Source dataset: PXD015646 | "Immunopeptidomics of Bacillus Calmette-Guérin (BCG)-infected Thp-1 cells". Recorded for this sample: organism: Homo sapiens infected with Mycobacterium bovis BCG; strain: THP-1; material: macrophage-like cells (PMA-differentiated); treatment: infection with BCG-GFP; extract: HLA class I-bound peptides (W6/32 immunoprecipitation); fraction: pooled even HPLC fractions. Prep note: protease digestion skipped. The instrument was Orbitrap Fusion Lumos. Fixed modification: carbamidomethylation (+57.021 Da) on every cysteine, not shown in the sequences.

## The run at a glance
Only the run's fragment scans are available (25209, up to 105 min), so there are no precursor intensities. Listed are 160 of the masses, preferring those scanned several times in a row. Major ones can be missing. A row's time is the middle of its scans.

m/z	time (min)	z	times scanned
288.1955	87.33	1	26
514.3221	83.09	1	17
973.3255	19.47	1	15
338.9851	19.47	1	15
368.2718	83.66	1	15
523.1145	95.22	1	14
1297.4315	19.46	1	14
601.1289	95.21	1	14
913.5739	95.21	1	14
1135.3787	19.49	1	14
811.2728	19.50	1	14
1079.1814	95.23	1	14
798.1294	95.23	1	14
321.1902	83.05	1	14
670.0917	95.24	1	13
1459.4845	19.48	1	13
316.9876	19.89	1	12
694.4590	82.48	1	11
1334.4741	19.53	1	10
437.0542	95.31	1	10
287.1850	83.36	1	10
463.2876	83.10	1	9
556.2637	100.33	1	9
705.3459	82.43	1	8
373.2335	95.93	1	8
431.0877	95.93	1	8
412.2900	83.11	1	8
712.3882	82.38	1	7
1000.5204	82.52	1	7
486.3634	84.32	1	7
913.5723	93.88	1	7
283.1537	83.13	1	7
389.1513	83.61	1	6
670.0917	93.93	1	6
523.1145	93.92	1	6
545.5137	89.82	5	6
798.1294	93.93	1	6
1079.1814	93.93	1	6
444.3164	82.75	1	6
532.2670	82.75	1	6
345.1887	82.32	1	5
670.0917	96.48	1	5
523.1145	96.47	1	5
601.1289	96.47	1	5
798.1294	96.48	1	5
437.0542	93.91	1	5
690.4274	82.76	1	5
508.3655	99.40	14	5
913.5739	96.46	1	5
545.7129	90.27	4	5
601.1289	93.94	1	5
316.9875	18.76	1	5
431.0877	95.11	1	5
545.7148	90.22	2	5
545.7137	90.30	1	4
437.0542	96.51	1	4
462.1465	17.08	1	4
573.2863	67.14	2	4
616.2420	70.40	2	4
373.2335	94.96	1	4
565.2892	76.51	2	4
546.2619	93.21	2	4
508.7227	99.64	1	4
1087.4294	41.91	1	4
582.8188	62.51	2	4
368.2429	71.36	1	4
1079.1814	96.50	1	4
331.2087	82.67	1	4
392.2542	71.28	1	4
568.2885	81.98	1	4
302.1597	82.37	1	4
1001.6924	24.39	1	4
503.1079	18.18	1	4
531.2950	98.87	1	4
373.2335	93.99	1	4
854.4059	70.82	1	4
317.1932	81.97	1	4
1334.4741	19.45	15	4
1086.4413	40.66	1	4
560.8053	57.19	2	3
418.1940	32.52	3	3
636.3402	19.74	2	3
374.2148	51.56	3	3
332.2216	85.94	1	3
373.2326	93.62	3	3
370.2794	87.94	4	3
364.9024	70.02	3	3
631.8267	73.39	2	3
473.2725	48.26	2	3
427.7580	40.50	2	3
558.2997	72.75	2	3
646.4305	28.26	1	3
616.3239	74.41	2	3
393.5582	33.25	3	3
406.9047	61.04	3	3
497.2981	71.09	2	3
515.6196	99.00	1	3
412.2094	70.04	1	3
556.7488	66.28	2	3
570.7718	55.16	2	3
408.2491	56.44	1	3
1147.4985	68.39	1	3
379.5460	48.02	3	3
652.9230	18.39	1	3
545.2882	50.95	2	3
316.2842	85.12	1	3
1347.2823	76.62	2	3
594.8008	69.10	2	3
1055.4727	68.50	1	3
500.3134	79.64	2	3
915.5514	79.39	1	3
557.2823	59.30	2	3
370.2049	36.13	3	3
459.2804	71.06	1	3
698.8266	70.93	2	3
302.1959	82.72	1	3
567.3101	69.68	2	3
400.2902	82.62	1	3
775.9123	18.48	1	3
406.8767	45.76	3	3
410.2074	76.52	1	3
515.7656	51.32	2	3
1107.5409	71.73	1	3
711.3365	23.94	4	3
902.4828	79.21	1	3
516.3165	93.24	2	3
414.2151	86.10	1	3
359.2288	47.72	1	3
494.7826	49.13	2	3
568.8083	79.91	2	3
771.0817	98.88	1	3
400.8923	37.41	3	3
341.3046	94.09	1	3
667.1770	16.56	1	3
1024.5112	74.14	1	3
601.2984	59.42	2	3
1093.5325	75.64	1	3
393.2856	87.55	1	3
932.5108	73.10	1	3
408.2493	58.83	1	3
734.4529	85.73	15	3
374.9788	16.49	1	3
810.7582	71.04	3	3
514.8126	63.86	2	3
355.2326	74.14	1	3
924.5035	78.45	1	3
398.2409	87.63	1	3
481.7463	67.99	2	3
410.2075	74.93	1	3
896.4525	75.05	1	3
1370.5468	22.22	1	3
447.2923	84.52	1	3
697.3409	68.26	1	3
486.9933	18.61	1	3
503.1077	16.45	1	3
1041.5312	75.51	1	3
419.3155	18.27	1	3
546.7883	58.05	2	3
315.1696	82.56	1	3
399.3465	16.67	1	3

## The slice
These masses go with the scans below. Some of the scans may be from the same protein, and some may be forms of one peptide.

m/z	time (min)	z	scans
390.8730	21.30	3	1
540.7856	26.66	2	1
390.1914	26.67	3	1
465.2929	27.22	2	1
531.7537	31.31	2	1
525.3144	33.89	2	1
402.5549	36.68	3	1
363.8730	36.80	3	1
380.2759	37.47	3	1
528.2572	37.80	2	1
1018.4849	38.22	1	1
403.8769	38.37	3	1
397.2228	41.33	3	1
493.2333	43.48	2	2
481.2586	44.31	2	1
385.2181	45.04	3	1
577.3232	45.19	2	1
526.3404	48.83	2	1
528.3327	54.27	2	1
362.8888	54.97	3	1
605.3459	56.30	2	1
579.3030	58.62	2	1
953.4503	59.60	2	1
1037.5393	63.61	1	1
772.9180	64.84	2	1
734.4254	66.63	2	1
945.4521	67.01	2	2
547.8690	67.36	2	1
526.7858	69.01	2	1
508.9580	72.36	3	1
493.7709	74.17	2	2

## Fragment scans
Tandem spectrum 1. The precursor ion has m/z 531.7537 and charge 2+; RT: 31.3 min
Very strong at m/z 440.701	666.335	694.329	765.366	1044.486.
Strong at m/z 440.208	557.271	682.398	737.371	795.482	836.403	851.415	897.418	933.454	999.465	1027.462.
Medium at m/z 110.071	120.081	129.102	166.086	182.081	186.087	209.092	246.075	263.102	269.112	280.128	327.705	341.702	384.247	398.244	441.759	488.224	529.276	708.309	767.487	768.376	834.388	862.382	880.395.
Top candidate: EPKGYHANF - secure, 99%
From: Transforming growth factor beta-1 proprotein (TGFB1, P01137, Homo sapiens)
Matched peaks:
110.07 → imm(H)
120.08 → imm(F)
166.09 → y1
186.09 → internal AN
209.09 → b2-H2O
263.10 → y2-NH3
280.13 → y2
440.21 → b8-H2O 2+
440.70 → b8-NH3 2+
488.22 → y4
557.27 → b5-H2O
694.33 → b6-H2O
708.31 → y6
765.37 → b7-H2O
836.40 → y7
880.40 → b8-NH3
897.42 → b8
933.45 → y8

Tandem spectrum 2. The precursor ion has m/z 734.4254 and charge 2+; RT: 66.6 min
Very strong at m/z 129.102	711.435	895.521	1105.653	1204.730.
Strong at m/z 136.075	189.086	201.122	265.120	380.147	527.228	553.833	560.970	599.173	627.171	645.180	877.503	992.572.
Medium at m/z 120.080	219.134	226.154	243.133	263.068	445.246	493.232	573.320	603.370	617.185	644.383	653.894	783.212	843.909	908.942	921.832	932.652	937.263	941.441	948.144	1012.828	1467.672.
Top candidate: KPTLSALPSPLVTSG - probable, 90%
From: Leukocyte immunoglobulin-like receptor subfamily B member 4 (LILRB4, Q8NHJ6, Homo sapiens)
Matched peaks:
226.15 → b2
573.32 → y6
644.38 → b13-H2O 2+
711.44 → b7
877.50 → b9-H2O
895.52 → b9
992.57 → b10
1105.65 → b11
1204.73 → b12

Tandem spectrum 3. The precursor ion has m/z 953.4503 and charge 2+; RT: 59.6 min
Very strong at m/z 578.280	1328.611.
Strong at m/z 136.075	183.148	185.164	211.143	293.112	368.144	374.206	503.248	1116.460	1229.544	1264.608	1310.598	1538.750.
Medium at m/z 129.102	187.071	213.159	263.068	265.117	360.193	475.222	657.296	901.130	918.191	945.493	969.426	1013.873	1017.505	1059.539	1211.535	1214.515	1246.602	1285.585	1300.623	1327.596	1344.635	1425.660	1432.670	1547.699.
Top candidate: IVM(ox)DSGDGVTHTVPIYEG - probable, 90%
From: Actin, cytoplasmic 1 (ACTB, P60709, Homo sapiens) (or a close relative)
Matched peaks:
136.08 → imm(Y)
183.15 → internal PI-CO
185.16 → a2
187.07 → y2-H2O
211.14 → internal PI
213.16 → b2
263.07 → internal M(ox)D
265.12 → internal YE-CO
293.11 → internal YE
360.19 → b3
368.14 → y3
374.21 → internal PIY
475.22 → b4
503.25 → internal PIYE
578.28 → y5
1211.54 → b12-H2O
1229.54 → b12
1264.61 → b13-CH4SO
1300.62 → a13
1310.60 → b13-H2O
1328.61 → b13
1344.64 → y13
1425.66 → b14
1538.75 → b15

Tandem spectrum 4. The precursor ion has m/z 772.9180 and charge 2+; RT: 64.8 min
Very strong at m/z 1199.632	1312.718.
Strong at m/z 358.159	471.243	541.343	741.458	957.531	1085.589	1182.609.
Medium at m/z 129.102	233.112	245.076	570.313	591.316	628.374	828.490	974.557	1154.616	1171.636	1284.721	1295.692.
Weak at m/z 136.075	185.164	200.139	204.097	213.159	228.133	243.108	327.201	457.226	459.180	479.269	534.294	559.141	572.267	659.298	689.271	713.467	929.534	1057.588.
Top candidate: TGRLISLSEQNLVD - secure, 99%
From: Procathepsin L (CTSL, P07711, Homo sapiens)
Matched peaks:
185.16 → internal LV-CO
200.14 → internal NL-CO
213.16 → internal LV
228.13 → internal NL
233.11 → y2
243.11 → internal QN
327.20 → internal NLV
459.18 → internal SEQN
479.27 → b9 2+
534.29 → b10-H2O 2+
541.34 → b5
591.32 → b11-H2O 2+
628.37 → b6
713.47 → a7
741.46 → b7
828.49 → b8
929.53 → a9
957.53 → b9
1057.59 → a10
1085.59 → b10
1171.64 → a11
1182.61 → b11-NH3
1199.63 → b11
1284.72 → a12
1295.69 → b12-NH3
1312.72 → b12

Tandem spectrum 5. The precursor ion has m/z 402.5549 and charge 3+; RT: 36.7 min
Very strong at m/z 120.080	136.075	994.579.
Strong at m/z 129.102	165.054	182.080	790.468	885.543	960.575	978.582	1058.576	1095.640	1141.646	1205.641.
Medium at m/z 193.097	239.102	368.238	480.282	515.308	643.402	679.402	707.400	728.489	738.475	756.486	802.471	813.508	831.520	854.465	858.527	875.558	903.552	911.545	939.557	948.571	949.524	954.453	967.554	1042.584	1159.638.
Top candidate: FM(ox)RKFKIGY - secure, 99%
From: Neuropilin-1 (NRP1, O14786, Homo sapiens)
Matched peaks:
120.08 → imm(F)
136.08 → imm(Y)
182.08 → y1
239.10 → y2
480.28 → y4
515.31 → b4-CH4SO
790.47 → b6-CH4SO
854.47 → b6
903.55 → b7-CH4SO
911.55 → y7
939.56 → a7
960.58 → b8-CH4SO
967.55 → b7
994.58 → y8-CH4SO
1058.58 → y8
1205.64 → precursor

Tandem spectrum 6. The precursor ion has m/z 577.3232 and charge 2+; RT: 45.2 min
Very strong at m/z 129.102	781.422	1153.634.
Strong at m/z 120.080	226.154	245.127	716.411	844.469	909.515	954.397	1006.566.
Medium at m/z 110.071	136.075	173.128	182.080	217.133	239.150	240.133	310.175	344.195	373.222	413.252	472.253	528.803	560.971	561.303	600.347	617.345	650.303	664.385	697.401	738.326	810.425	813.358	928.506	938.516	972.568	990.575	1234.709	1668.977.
Top candidate: FPKPFVQKY - secure, 99%
From: Lysine-specific demethylase 7A (KDM7A, Q6ZMT4, Homo sapiens)
Matched peaks:
120.08 → imm(F)
136.08 → imm(Y)
182.08 → y1
217.13 → a2
226.15 → internal PK
245.13 → b2
310.18 → y2
344.20 → internal PFV
373.22 → b3
472.25 → internal PFVQ
600.35 → internal PFVQK
617.35 → b5
697.40 → internal PKPFVQ
716.41 → b6
781.42 → y6
844.47 → b7
909.52 → y7
972.57 → b8
1006.57 → y8
1153.63 → precursor

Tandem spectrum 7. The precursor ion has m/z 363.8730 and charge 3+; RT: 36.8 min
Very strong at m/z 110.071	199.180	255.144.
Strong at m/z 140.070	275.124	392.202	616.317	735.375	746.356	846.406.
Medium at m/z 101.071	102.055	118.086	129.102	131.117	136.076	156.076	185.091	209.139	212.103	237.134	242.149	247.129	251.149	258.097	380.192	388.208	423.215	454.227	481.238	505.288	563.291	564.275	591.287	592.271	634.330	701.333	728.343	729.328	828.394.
Top candidate: LIQTELHHV - secure, 99%
From: Rho guanine nucleotide exchange factor 2 (ARHGEF2, Q92974, Homo sapiens)
Matched peaks:
101.07 → imm(Q)
102.06 → imm(E)
110.07 → imm(H)
118.09 → y1
199.18 → a2
237.13 → y2-H2O
242.15 → internal IQ
247.13 → internal HH-CO
251.15 → internal LH
255.14 → y2
275.12 → internal HH
380.19 → internal ELH
388.21 → internal LHH
392.20 → y3
423.22 → y7-H2O 2+
481.24 → internal TELH
505.29 → y4
616.32 → y5-H2O
634.33 → y5
735.38 → y6
846.41 → y7-NH3

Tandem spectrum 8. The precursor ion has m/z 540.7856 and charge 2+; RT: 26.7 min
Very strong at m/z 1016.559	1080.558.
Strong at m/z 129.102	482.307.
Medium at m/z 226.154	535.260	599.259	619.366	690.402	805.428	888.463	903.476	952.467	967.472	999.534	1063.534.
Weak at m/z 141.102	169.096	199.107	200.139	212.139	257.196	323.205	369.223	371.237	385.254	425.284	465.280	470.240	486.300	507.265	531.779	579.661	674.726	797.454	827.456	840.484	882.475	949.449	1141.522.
Top candidate: KM(ox)DAHPPRL - secure, 99%
From: Gelsolin (GSN, P06396, Homo sapiens)
Matched peaks:
212.14 → b2-CH4SO
385.25 → y3
465.28 → y4-NH3
482.31 → y4
531.78 → precursor-H2O 2+
535.26 → b5-CH4SO
599.26 → b5
619.37 → y5
690.40 → y6
805.43 → y7
888.46 → y8-CH4SO
952.47 → y8
1080.56 → precursor

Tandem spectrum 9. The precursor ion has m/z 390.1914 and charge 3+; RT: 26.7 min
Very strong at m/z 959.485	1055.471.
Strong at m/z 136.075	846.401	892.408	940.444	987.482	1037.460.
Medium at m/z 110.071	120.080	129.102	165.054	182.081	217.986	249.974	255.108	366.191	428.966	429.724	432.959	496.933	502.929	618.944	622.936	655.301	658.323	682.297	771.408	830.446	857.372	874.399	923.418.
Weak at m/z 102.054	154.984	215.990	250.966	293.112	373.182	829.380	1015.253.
Top candidate: LDRETRSEY - secure, 99%
From: Protocadherin beta-2 (PCDHB2, Q9Y5E7, Homo sapiens) (or a close relative)
Matched peaks:
102.05 → imm(E)
136.08 → imm(Y)
182.08 → y1
293.11 → y2-H2O
373.18 → internal RSE
429.72 → b7 2+
655.30 → y5
771.41 → b6
923.42 → y7-NH3
940.44 → y7
959.49 → a8
987.48 → b8
1037.46 → y8-H2O
1055.47 → y8

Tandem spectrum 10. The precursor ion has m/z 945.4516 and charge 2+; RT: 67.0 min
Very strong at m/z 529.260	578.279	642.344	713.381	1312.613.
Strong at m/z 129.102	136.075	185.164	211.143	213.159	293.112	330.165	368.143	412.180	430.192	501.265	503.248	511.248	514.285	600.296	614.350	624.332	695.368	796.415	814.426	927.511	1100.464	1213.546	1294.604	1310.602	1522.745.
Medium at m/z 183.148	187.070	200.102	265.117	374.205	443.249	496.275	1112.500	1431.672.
Compared with scan 3, this peptide measures about 16.00 Da lighter. The peaks in common include scan 3's b2, y3 and y5. Shifted by that mass: scan 3's b12 to 1213.55, b13 to 1312.61, b15 to 1522.75.
Top candidate: IVMDSGDGVTHTVPIYEG - probable, 90%
From: Actin, cytoplasmic 1 (ACTB, P60709, Homo sapiens) (or a close relative)
Matched peaks:
136.08 → imm(Y)
185.16 → a2
187.07 → y2-H2O
213.16 → b2
368.14 → y3
374.21 → internal PIY
503.25 → internal PIYE
578.28 → y5
1112.50 → b11
1213.55 → b12
1294.60 → b13-H2O
1312.61 → b13
1431.67 → y14
1522.75 → b15

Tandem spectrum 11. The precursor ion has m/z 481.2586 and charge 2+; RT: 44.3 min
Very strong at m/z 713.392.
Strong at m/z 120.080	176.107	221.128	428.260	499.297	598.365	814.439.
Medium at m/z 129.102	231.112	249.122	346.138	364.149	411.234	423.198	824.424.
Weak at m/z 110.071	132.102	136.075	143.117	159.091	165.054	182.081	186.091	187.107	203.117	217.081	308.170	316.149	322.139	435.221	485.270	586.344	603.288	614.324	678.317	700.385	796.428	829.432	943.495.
Top candidate: FTDVAPRGV - secure, 98%
From: Diamine oxidase [copper-containing] (AOC1, P19801, Homo sapiens)
Matched peaks:
120.08 → imm(F)
217.08 → internal TD
221.13 → a2
231.11 → b2-H2O
249.12 → b2
316.15 → internal TDV
346.14 → b3-H2O
364.15 → b3
411.23 → y4-NH3
428.26 → y4
499.30 → y5
598.37 → y6
713.39 → y7
796.43 → y8-H2O
814.44 → y8

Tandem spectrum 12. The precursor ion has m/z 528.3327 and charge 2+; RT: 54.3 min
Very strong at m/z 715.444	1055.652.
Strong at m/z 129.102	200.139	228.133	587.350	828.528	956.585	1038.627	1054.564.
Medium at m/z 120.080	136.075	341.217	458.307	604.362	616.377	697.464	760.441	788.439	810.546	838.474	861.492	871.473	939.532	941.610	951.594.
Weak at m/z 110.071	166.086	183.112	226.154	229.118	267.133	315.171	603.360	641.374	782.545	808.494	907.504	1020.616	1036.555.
Top candidate: NLIKELARV - probable, 85%; or VGALKEALRV - outside chance, 10%
Another sequence also explains some of the peaks.
From: Protein hinderin (KIAA1328, Q86T90, Homo sapiens)
Matched peaks (best match):
200.14 → a2
226.15 → b4-H2O 2+
228.13 → b2
341.22 → b3
458.31 → y4
587.35 → y5
715.44 → y6
828.53 → y7
941.61 → y8
1055.65 → precursor

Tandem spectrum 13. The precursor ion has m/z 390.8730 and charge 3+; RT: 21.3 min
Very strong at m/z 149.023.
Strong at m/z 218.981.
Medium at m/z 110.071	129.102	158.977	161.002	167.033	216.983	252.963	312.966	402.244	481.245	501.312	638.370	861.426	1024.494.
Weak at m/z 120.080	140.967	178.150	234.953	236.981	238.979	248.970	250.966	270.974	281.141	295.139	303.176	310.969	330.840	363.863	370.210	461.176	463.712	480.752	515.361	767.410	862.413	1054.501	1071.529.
Top candidate: KQM(ox)EHVQRV - secure, 99%
From: THO complex subunit 2 (THOC2, Q8NI27, Homo sapiens)
Matched peaks:
110.07 → imm(H)
120.08 → b2-H2O 2+
402.24 → y3
501.31 → y4
638.37 → y5
767.41 → y6
1024.49 → y8-H2O

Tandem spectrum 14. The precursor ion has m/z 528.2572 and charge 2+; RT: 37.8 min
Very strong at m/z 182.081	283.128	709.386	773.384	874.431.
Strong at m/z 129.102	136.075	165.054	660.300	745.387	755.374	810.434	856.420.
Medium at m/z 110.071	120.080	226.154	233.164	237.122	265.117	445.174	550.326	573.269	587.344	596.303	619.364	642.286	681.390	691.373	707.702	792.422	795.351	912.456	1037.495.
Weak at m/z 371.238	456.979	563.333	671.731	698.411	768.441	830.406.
Top candidate: KPM(ox)AESITY - secure, 99%
From: Leukocyte-associated immunoglobulin-like receptor 1 (LAIR1, Q6GTX8, Homo sapiens)
Matched peaks:
136.08 → imm(Y)
182.08 → y1
226.15 → b2
265.12 → y2-H2O
283.13 → y2
445.17 → internal PM(ox)AE
573.27 → b5
596.30 → b6-CH4SO
642.29 → b6-H2O
660.30 → b6
709.39 → b7-CH4SO
745.39 → a7
755.37 → b7-H2O
773.38 → b7
810.43 → b8-CH4SO
856.42 → b8-H2O
874.43 → b8

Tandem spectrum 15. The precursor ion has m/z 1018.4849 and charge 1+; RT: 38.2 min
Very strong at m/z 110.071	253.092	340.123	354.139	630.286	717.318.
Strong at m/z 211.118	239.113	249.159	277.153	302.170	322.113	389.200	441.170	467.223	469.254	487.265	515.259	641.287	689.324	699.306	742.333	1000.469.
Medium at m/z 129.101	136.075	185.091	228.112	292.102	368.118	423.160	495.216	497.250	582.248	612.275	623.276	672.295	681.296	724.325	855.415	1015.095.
Top candidate: YLTHDSPSV - secure, 99%
From: U1 small nuclear ribonucleoprotein C (SNRPC, P09234, Homo sapiens)
Matched peaks:
110.07 → imm(H)
136.08 → imm(Y)
185.09 → internal SP
211.12 → internal TH-CO
239.11 → internal TH
249.16 → a2
253.09 → internal HD
277.15 → b2
302.17 → y3
322.11 → internal HDS-H2O
340.12 → internal HDS
354.14 → internal THD
389.20 → y4
441.17 → internal THDS
467.22 → internal LTHD
487.27 → a4
497.25 → b4-H2O
515.26 → b4
612.28 → b5-H2O
623.28 → y6-H2O
630.29 → b5
641.29 → y6
689.32 → a6
699.31 → b6-H2O
717.32 → b6
724.33 → y7-H2O
742.33 → y7
855.42 → y8
1000.47 → precursor-H2O

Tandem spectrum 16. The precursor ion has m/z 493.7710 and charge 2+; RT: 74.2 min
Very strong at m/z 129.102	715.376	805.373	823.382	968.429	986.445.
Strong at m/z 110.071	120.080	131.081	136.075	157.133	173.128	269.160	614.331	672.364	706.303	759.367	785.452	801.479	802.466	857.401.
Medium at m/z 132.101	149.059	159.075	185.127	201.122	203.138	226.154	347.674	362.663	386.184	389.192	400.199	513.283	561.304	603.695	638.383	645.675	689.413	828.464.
Top candidate: SAITTLMHL - secure, 99%
From: Armadillo repeat-containing protein 7 (ARMC7, Q9H6L4, Homo sapiens)
Matched peaks:
110.07 → imm(H)
131.08 → a2
132.10 → y1
159.08 → b2
269.16 → y2
400.20 → y3
513.28 → y4
614.33 → y5
715.38 → y6
828.46 → y7

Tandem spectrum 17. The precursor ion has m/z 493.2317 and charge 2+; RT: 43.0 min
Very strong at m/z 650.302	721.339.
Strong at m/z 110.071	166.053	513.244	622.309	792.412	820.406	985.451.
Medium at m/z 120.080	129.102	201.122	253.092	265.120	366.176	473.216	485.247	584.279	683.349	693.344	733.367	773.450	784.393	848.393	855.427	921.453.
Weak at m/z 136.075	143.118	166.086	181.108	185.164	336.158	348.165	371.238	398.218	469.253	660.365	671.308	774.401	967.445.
Top candidate: HDLFHAVM(ox) - secure, 99%
From: Vacuolar protein sorting-associated protein 52 homolog (VPS52, Q8N1B4, Homo sapiens)
Matched peaks:
110.07 → imm(H)
120.08 → imm(F)
166.05 → y1
201.12 → y2-CH4SO
253.09 → b2
265.12 → y2
336.16 → y3
348.17 → b3-H2O
366.18 → b3
398.22 → internal LFH
469.25 → internal LFHA
473.22 → y4
485.25 → a4
513.24 → b4
622.31 → a5
650.30 → b5
693.34 → a6
721.34 → b6
733.37 → y6
784.39 → y7-CH4SO
792.41 → a7
820.41 → b7
848.39 → y7
985.45 → precursor

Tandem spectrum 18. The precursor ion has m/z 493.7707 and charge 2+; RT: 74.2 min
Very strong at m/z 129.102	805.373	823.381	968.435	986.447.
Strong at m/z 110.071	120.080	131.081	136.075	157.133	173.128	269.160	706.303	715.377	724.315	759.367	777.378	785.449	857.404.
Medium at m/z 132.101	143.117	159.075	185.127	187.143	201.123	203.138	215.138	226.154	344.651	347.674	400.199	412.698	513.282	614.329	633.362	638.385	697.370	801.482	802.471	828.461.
The same precursor as scan 16 and at about the same time. The peaks in common include that scan's b2, y1, y2, y3, y4, y5, y6 and y7.
Top candidate: SAITTLMHL - secure, 99%
From: Armadillo repeat-containing protein 7 (ARMC7, Q9H6L4, Homo sapiens)
Matched peaks:
110.07 → imm(H)
131.08 → a2
132.10 → y1
159.08 → b2
269.16 → y2
400.20 → y3
513.28 → y4
614.33 → y5
697.37 → y6-H2O
715.38 → y6
828.46 → y7

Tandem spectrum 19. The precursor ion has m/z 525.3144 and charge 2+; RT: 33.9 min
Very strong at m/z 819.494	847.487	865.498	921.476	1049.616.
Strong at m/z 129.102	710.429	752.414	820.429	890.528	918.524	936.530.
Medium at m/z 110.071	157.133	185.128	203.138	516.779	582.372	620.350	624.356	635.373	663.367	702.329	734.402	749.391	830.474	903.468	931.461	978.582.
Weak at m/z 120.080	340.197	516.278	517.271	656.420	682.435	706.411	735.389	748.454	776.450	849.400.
Top candidate: ALLQRQHAL - secure, 99%
From: Rho guanine nucleotide exchange factor 2 (ARHGEF2, Q92974, Homo sapiens)
Matched peaks:
110.07 → imm(H)
157.13 → a2
185.13 → b2
203.14 → y2
340.20 → y3
582.37 → b5
624.36 → y5
682.44 → a6
710.43 → b6
735.39 → y6-NH3
752.41 → y6
819.49 → a7
847.49 → b7
865.50 → y7
890.53 → a8
918.52 → b8
978.58 → y8
1049.62 → precursor

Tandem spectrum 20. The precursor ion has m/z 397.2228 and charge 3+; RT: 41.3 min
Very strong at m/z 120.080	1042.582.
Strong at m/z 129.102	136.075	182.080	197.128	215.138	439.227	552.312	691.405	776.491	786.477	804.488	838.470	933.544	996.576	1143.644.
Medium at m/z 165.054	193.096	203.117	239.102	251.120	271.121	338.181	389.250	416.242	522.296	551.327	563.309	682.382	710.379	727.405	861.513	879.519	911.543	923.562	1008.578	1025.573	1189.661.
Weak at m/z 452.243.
Relative to scan 5, the neutral mass is about 16.00 Da lighter. Shared peaks include that scan's y1, y2 and y7. Shifted by that mass: scan 5's b6 to 838.47, y8 to 1042.58.
Top candidate: FMRKFKIGY - secure, 99%
From: Neuropilin-1 (NRP1, O14786, Homo sapiens)
Matched peaks:
120.08 → imm(F)
136.08 → imm(Y)
182.08 → y1
239.10 → y2
251.12 → a2
389.25 → internal FKI
416.24 → internal MRK
563.31 → b4
682.38 → a5
710.38 → b5
838.47 → b6
911.54 → y7
933.54 → b7-H2O
1008.58 → b8
1042.58 → y8

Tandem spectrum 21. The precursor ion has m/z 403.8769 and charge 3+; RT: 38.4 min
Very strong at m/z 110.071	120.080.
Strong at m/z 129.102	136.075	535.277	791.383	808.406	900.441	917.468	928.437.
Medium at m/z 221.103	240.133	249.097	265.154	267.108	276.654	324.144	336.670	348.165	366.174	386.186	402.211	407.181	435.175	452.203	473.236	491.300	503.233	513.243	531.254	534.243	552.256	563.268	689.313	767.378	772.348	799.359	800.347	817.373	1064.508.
Top candidate: KQWHVEHFV - secure, 99%
From: LIM and senescent cell antigen-like-containing domain protein 1 (LIMS1, P48059, Homo sapiens) (or a close relative)
Matched peaks:
110.07 → imm(H)
120.08 → b2-H2O 2+
240.13 → b2-NH3
249.10 → internal EH-H2O
265.15 → y2
267.11 → internal EH
324.14 → internal WH
348.17 → internal HVE-H2O
366.17 → internal HVE
402.21 → y3
452.20 → internal QWH
473.24 → b7 2+
503.23 → internal HVEH
513.24 → y4-H2O
531.25 → y4
552.26 → internal WHVE
563.27 → b4-NH3
767.38 → y6
791.38 → b6-NH3
808.41 → b6
928.44 → b7-NH3

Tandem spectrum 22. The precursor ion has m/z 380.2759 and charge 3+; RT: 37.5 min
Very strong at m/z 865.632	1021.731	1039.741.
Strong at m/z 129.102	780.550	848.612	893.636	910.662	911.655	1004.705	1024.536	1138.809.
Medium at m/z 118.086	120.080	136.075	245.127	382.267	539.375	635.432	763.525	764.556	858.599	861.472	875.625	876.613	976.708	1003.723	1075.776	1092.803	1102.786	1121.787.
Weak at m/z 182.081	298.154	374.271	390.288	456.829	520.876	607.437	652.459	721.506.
Top candidate: RLLRLKLKV - secure, 99%
From: Transforming growth factor beta-1 proprotein (TGFB1, P01137, Homo sapiens)
Matched peaks:
118.09 → y1
374.27 → precursor-H2O 3+
382.27 → b6-NH3 2+
539.38 → b4
635.43 → b5-NH3
652.46 → b5
763.53 → b6-NH3
780.55 → b6
875.63 → b7-H2O
876.61 → b7-NH3
893.64 → b7
1003.72 → b8-H2O
1004.71 → b8-NH3
1021.73 → b8
1138.81 → precursor

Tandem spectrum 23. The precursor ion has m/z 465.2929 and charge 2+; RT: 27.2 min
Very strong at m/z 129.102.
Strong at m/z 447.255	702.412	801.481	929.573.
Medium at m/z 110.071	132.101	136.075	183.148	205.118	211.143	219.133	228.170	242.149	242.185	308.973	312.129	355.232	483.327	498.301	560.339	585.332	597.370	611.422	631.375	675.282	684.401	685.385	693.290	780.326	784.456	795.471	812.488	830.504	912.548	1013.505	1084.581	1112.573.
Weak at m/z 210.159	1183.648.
Top candidate: KVAAIKNSV - secure, 99%
From: Signal transducer and activator of transcription 4 (STAT4, Q14765, Homo sapiens)
Matched peaks:
205.12 → y2
210.16 → b2-H2O
211.14 → b2-NH3
228.17 → b2
242.15 → internal VAA
355.23 → internal VAAI
447.26 → y4
483.33 → b5
560.34 → y5
611.42 → b6
631.38 → y6
684.40 → y7-H2O
685.39 → y7-NH3
702.41 → y7
784.46 → y8-NH3
795.47 → b8-NH3
801.48 → y8
812.49 → b8
929.57 → precursor

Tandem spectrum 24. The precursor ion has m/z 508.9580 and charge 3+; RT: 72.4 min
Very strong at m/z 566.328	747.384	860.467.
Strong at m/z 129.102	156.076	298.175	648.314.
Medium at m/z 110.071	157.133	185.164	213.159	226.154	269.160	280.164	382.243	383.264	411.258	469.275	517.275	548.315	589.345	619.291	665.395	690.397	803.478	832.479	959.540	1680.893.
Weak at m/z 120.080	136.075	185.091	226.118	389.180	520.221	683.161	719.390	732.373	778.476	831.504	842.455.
Top candidate: M(ox)MRRRLKKKDF - outside chance, 35%; or MM(ox)RRRLKKKDF - outside chance, 25%; or anything else - uncertain, 40%
These differ only in where the modification sits.
From: Glutamate receptor-interacting protein 1 (GRIP1, Q9Y3R0, Homo sapiens), if the peptide is right
Matched peaks (best match):
120.08 → imm(F)
665.40 → y5
719.39 → a5
747.38 → b5
778.48 → y6
842.46 → b6-H2O
860.47 → b6

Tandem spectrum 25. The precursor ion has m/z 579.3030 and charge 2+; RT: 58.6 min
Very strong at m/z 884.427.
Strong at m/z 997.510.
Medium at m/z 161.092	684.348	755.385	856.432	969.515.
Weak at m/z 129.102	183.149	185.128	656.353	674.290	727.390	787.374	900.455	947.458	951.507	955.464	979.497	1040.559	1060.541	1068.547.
Top candidate: PLDRAMAELAA - secure, 99%
From: Gelsolin (GSN, P06396, Homo sapiens)
Matched peaks:
161.09 → y2
183.15 → a2
185.13 → internal LA
656.35 → a6
684.35 → b6
727.39 → a7
755.39 → b7
856.43 → a8
884.43 → b8
947.46 → y9
969.52 → a9
979.50 → b9-H2O
997.51 → b9
1040.56 → a10
1060.54 → y10
1068.55 → b10

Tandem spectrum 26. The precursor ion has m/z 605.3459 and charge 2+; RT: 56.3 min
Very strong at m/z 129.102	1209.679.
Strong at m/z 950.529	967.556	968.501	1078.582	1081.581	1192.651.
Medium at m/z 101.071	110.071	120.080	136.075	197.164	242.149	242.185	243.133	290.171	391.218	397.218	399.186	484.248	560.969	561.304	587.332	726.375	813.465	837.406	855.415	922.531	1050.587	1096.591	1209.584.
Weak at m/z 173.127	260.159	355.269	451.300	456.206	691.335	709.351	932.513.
Top candidate: KLLEELSHQL - secure, 99%
From: Inhibitor of nuclear factor kappa-B kinase subunit epsilon (IKBKE, Q14164, Homo sapiens)
Matched peaks:
101.07 → imm(Q)
110.07 → imm(H)
242.15 → y2-H2O
242.19 → b2
243.13 → y2-NH3
260.16 → y2
355.27 → b3
397.22 → y3
484.25 → y4
709.35 → y6-NH3
726.38 → y6
813.47 → b7
837.41 → y7-H2O
855.42 → y7
922.53 → a8
932.51 → b8-H2O
950.53 → b8
968.50 → y8
1050.59 → a9
1078.58 → b9
1081.58 → y9
1209.68 → precursor

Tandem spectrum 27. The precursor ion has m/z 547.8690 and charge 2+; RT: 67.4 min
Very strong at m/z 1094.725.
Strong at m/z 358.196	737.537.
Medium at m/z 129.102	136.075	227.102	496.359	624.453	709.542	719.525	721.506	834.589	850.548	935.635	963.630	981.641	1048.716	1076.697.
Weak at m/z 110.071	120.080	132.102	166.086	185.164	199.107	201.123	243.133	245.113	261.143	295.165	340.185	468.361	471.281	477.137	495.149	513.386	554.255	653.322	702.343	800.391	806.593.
Top candidate: RLLIKLPEL - secure, 99%
From: Signal transducer and activator of transcription 4 (STAT4, Q14765, Homo sapiens)
Matched peaks:
132.10 → y1
243.13 → y2-H2O
261.14 → y2
340.19 → y3-H2O
358.20 → y3
468.36 → a4
471.28 → y4
496.36 → b4
624.45 → b5
709.54 → a6
719.53 → b6-H2O
737.54 → b6
806.59 → a7
834.59 → b7
935.64 → a8
963.63 → b8
1094.73 → precursor

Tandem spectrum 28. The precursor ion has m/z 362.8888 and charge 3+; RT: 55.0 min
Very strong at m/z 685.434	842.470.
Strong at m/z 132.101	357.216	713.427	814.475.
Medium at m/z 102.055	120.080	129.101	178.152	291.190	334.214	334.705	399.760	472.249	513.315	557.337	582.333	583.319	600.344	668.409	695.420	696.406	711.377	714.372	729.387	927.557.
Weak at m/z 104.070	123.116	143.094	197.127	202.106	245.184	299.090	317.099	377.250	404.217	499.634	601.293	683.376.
Top candidate: KLRDSLELL - secure, 98%
From: Probable ATP-dependent RNA helicase DDX56 (DDX56, Q9NY93, Homo sapiens)
Matched peaks:
102.06 → imm(E)
132.10 → y1
245.18 → y2
357.22 → b6 2+
472.25 → internal LRDS
513.32 → b4
582.33 → b5-H2O
583.32 → b5-NH3
600.34 → b5
685.43 → a6
695.42 → b6-H2O
696.41 → b6-NH3
713.43 → b6
814.48 → a7
842.47 → b7

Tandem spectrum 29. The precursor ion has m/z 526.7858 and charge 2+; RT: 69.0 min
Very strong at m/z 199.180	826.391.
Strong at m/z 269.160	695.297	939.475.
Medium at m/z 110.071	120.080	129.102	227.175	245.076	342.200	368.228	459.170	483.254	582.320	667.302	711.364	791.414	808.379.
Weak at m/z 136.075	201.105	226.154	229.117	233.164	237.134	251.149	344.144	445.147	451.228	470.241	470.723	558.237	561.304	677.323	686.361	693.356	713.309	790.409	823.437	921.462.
Top candidate: ILDEVDVHI - secure, 99%
From: Vacuolar protein sorting-associated protein 52 homolog (VPS52, Q8N1B4, Homo sapiens)
Matched peaks:
110.07 → imm(H)
199.18 → a2
227.18 → b2
229.12 → internal LD
237.13 → internal VH
245.08 → internal DE
251.15 → y2-H2O
269.16 → y2
342.20 → b3
344.14 → internal DEV
368.23 → y3
451.23 → internal VDVH
459.17 → internal DEVD
470.24 → y8 2+
483.25 → y4
582.32 → y5
693.36 → y6-H2O
711.36 → y6
808.38 → y7-H2O
826.39 → y7
921.46 → b8
939.48 → y8

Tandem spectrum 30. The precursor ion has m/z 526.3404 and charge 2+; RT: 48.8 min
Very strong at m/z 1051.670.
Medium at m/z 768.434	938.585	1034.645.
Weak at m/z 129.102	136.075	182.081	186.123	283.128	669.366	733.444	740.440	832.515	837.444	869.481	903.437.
Top candidate: NPRLLRVAL - uncertain, 60%; or anything else - uncertain, 40%
From: C-X-C motif chemokine 2 (CXCL2, P19875, Homo sapiens) (or a close relative), if the peptide is right
Matched peaks:
733.44 → b6-NH3
832.52 → b7-NH3
1051.67 → precursor

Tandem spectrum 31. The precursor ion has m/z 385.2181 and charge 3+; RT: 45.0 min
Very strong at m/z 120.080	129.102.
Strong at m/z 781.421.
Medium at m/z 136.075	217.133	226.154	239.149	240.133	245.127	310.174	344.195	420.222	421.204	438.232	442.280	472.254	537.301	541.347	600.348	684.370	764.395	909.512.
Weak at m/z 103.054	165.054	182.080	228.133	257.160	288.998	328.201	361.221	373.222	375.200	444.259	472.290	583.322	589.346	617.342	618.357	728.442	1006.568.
Same neutral mass as scan 6, at another charge and at about the same time. The peaks in common include scan 6's b2, b3, b5, y1, y2, y6, y7 and y8.
Top candidate: FPKPFVQKY - secure, 99%
From: Lysine-specific demethylase 7A (KDM7A, Q6ZMT4, Homo sapiens)
Matched peaks:
120.08 → imm(F)
136.08 → imm(Y)
182.08 → y1
217.13 → a2
226.15 → internal PK
228.13 → internal VQ
245.13 → b2
257.16 → internal QK
310.17 → y2
344.20 → internal PFV
373.22 → b3
375.20 → internal FVQ
420.22 → y3-H2O
421.20 → y3-NH3
438.23 → y3
472.25 → internal PFVQ
472.29 → internal KPFV
537.30 → y4
589.35 → a5
600.35 → internal PFVQK
617.34 → b5
684.37 → y5
764.40 → y6-NH3
781.42 → y6
909.51 → y7
1006.57 → y8

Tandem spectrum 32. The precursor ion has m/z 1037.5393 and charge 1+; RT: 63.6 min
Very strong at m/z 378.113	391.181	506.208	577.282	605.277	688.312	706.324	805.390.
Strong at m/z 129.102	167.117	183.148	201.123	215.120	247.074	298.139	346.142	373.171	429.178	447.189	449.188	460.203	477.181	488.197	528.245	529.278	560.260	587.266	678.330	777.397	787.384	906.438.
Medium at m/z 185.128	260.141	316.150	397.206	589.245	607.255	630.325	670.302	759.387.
Top candidate: KMMDVTVTI - secure, 99%
From: BOS complex subunit NOMO1 (NOMO1, Q15155, Homo sapiens) (or a close relative)
Matched peaks:
201.12 → internal VT
247.07 → internal MD
260.14 → b2
298.14 → internal DVT-H2O
316.15 → internal DVT
346.14 → internal MDV
378.11 → internal MMD
391.18 → b3
447.19 → internal MDVT
477.18 → internal MMDV
488.20 → b4-H2O
506.21 → b4
577.28 → a5
587.27 → b5-H2O
605.28 → b5
678.33 → a6
688.31 → b6-H2O
706.32 → b6
777.40 → a7
787.38 → b7-H2O
805.39 → b7
906.44 → b8

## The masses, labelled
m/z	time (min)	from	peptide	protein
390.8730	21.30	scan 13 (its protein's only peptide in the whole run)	KQM(ox)EHVQRV	THOC2 (rests on one peptide)
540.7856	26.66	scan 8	KM(ox)DAHPPRL	GSN
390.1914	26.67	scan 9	LDRETRSEY	PCDHB2 (or a close relative)
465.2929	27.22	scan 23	KVAAIKNSV	STAT4
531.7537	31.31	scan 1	EPKGYHANF	TGFB1
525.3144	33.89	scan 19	ALLQRQHAL	ARHGEF2
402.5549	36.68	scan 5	FM(ox)RKFKIGY	NRP1
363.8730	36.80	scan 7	LIQTELHHV	ARHGEF2
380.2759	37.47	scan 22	RLLRLKLKV	TGFB1
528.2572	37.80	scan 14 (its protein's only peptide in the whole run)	KPM(ox)AESITY	LAIR1 (rests on one peptide)
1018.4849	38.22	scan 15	YLTHDSPSV	SNRPC
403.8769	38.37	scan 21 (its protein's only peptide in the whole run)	KQWHVEHFV	LIMS1 (or a close relative) (rests on one peptide)
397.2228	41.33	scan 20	FMRKFKIGY	NRP1
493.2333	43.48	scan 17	HDLFHAVM(ox)	VPS52
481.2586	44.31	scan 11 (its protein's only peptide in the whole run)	FTDVAPRGV	AOC1 (rests on one peptide)
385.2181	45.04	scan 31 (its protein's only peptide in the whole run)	FPKPFVQKY	KDM7A (rests on one peptide)
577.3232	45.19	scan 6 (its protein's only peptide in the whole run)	FPKPFVQKY	KDM7A (rests on one peptide)
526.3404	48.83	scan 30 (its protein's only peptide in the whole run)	NPRLLRVAL (uncertain)	CXCL2 (or a close relative), if the peptide is right (rests on one peptide)
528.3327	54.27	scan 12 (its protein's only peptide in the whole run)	NLIKELARV	KIAA1328 (rests on one peptide)
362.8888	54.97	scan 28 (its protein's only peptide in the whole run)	KLRDSLELL	DDX56 (rests on one peptide)
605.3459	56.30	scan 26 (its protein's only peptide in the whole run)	KLLEELSHQL	IKBKE (rests on one peptide)
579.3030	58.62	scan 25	PLDRAMAELAA	GSN
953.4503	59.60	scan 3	IVM(ox)DSGDGVTHTVPIYEG	ACTB (or a close relative)
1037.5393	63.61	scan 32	KMMDVTVTI	NOMO1 (or a close relative)
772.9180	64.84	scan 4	TGRLISLSEQNLVD	CTSL
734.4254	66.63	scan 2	KPTLSALPSPLVTSG	LILRB4
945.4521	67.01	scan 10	IVMDSGDGVTHTVPIYEG	ACTB (or a close relative)
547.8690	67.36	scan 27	RLLIKLPEL	STAT4
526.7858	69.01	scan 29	ILDEVDVHI	VPS52
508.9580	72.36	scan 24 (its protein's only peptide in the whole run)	M(ox)MRRRLKKKDF (only a guess)	GRIP1, if the peptide is right (rests on one peptide)
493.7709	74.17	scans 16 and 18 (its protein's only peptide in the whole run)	SAITTLMHL	ARMC7 (rests on one peptide)

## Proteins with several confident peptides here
- Scans 1 and 22: 2 peptides of Transforming growth factor beta-1 proprotein (TGFB1, P01137, Homo sapiens). These scans cover residues 156-164 and 313-321 of its 390 residues.
- Scans 7 and 19: 2 peptides of Rho guanine nucleotide exchange factor 2 (ARHGEF2, Q92974, Homo sapiens). These scans cover residues 243-251 and 805-813 of its 986 residues.
- Scans 8 and 25: 2 peptides of Gelsolin (GSN, P06396, Homo sapiens). These scans cover residues 661-669 and 772-782 of its 782 residues.
- Scans 17 and 29: 2 peptides of Vacuolar protein sorting-associated protein 52 homolog (VPS52, Q8N1B4, Homo sapiens). These scans cover residues 53-61 and 412-419 of its 723 residues.
- Scans 23 and 27: 2 peptides of Signal transducer and activator of transcription 4 (STAT4, Q14765, Homo sapiens). These scans cover residues 146-154 and 345-353 of its 748 residues.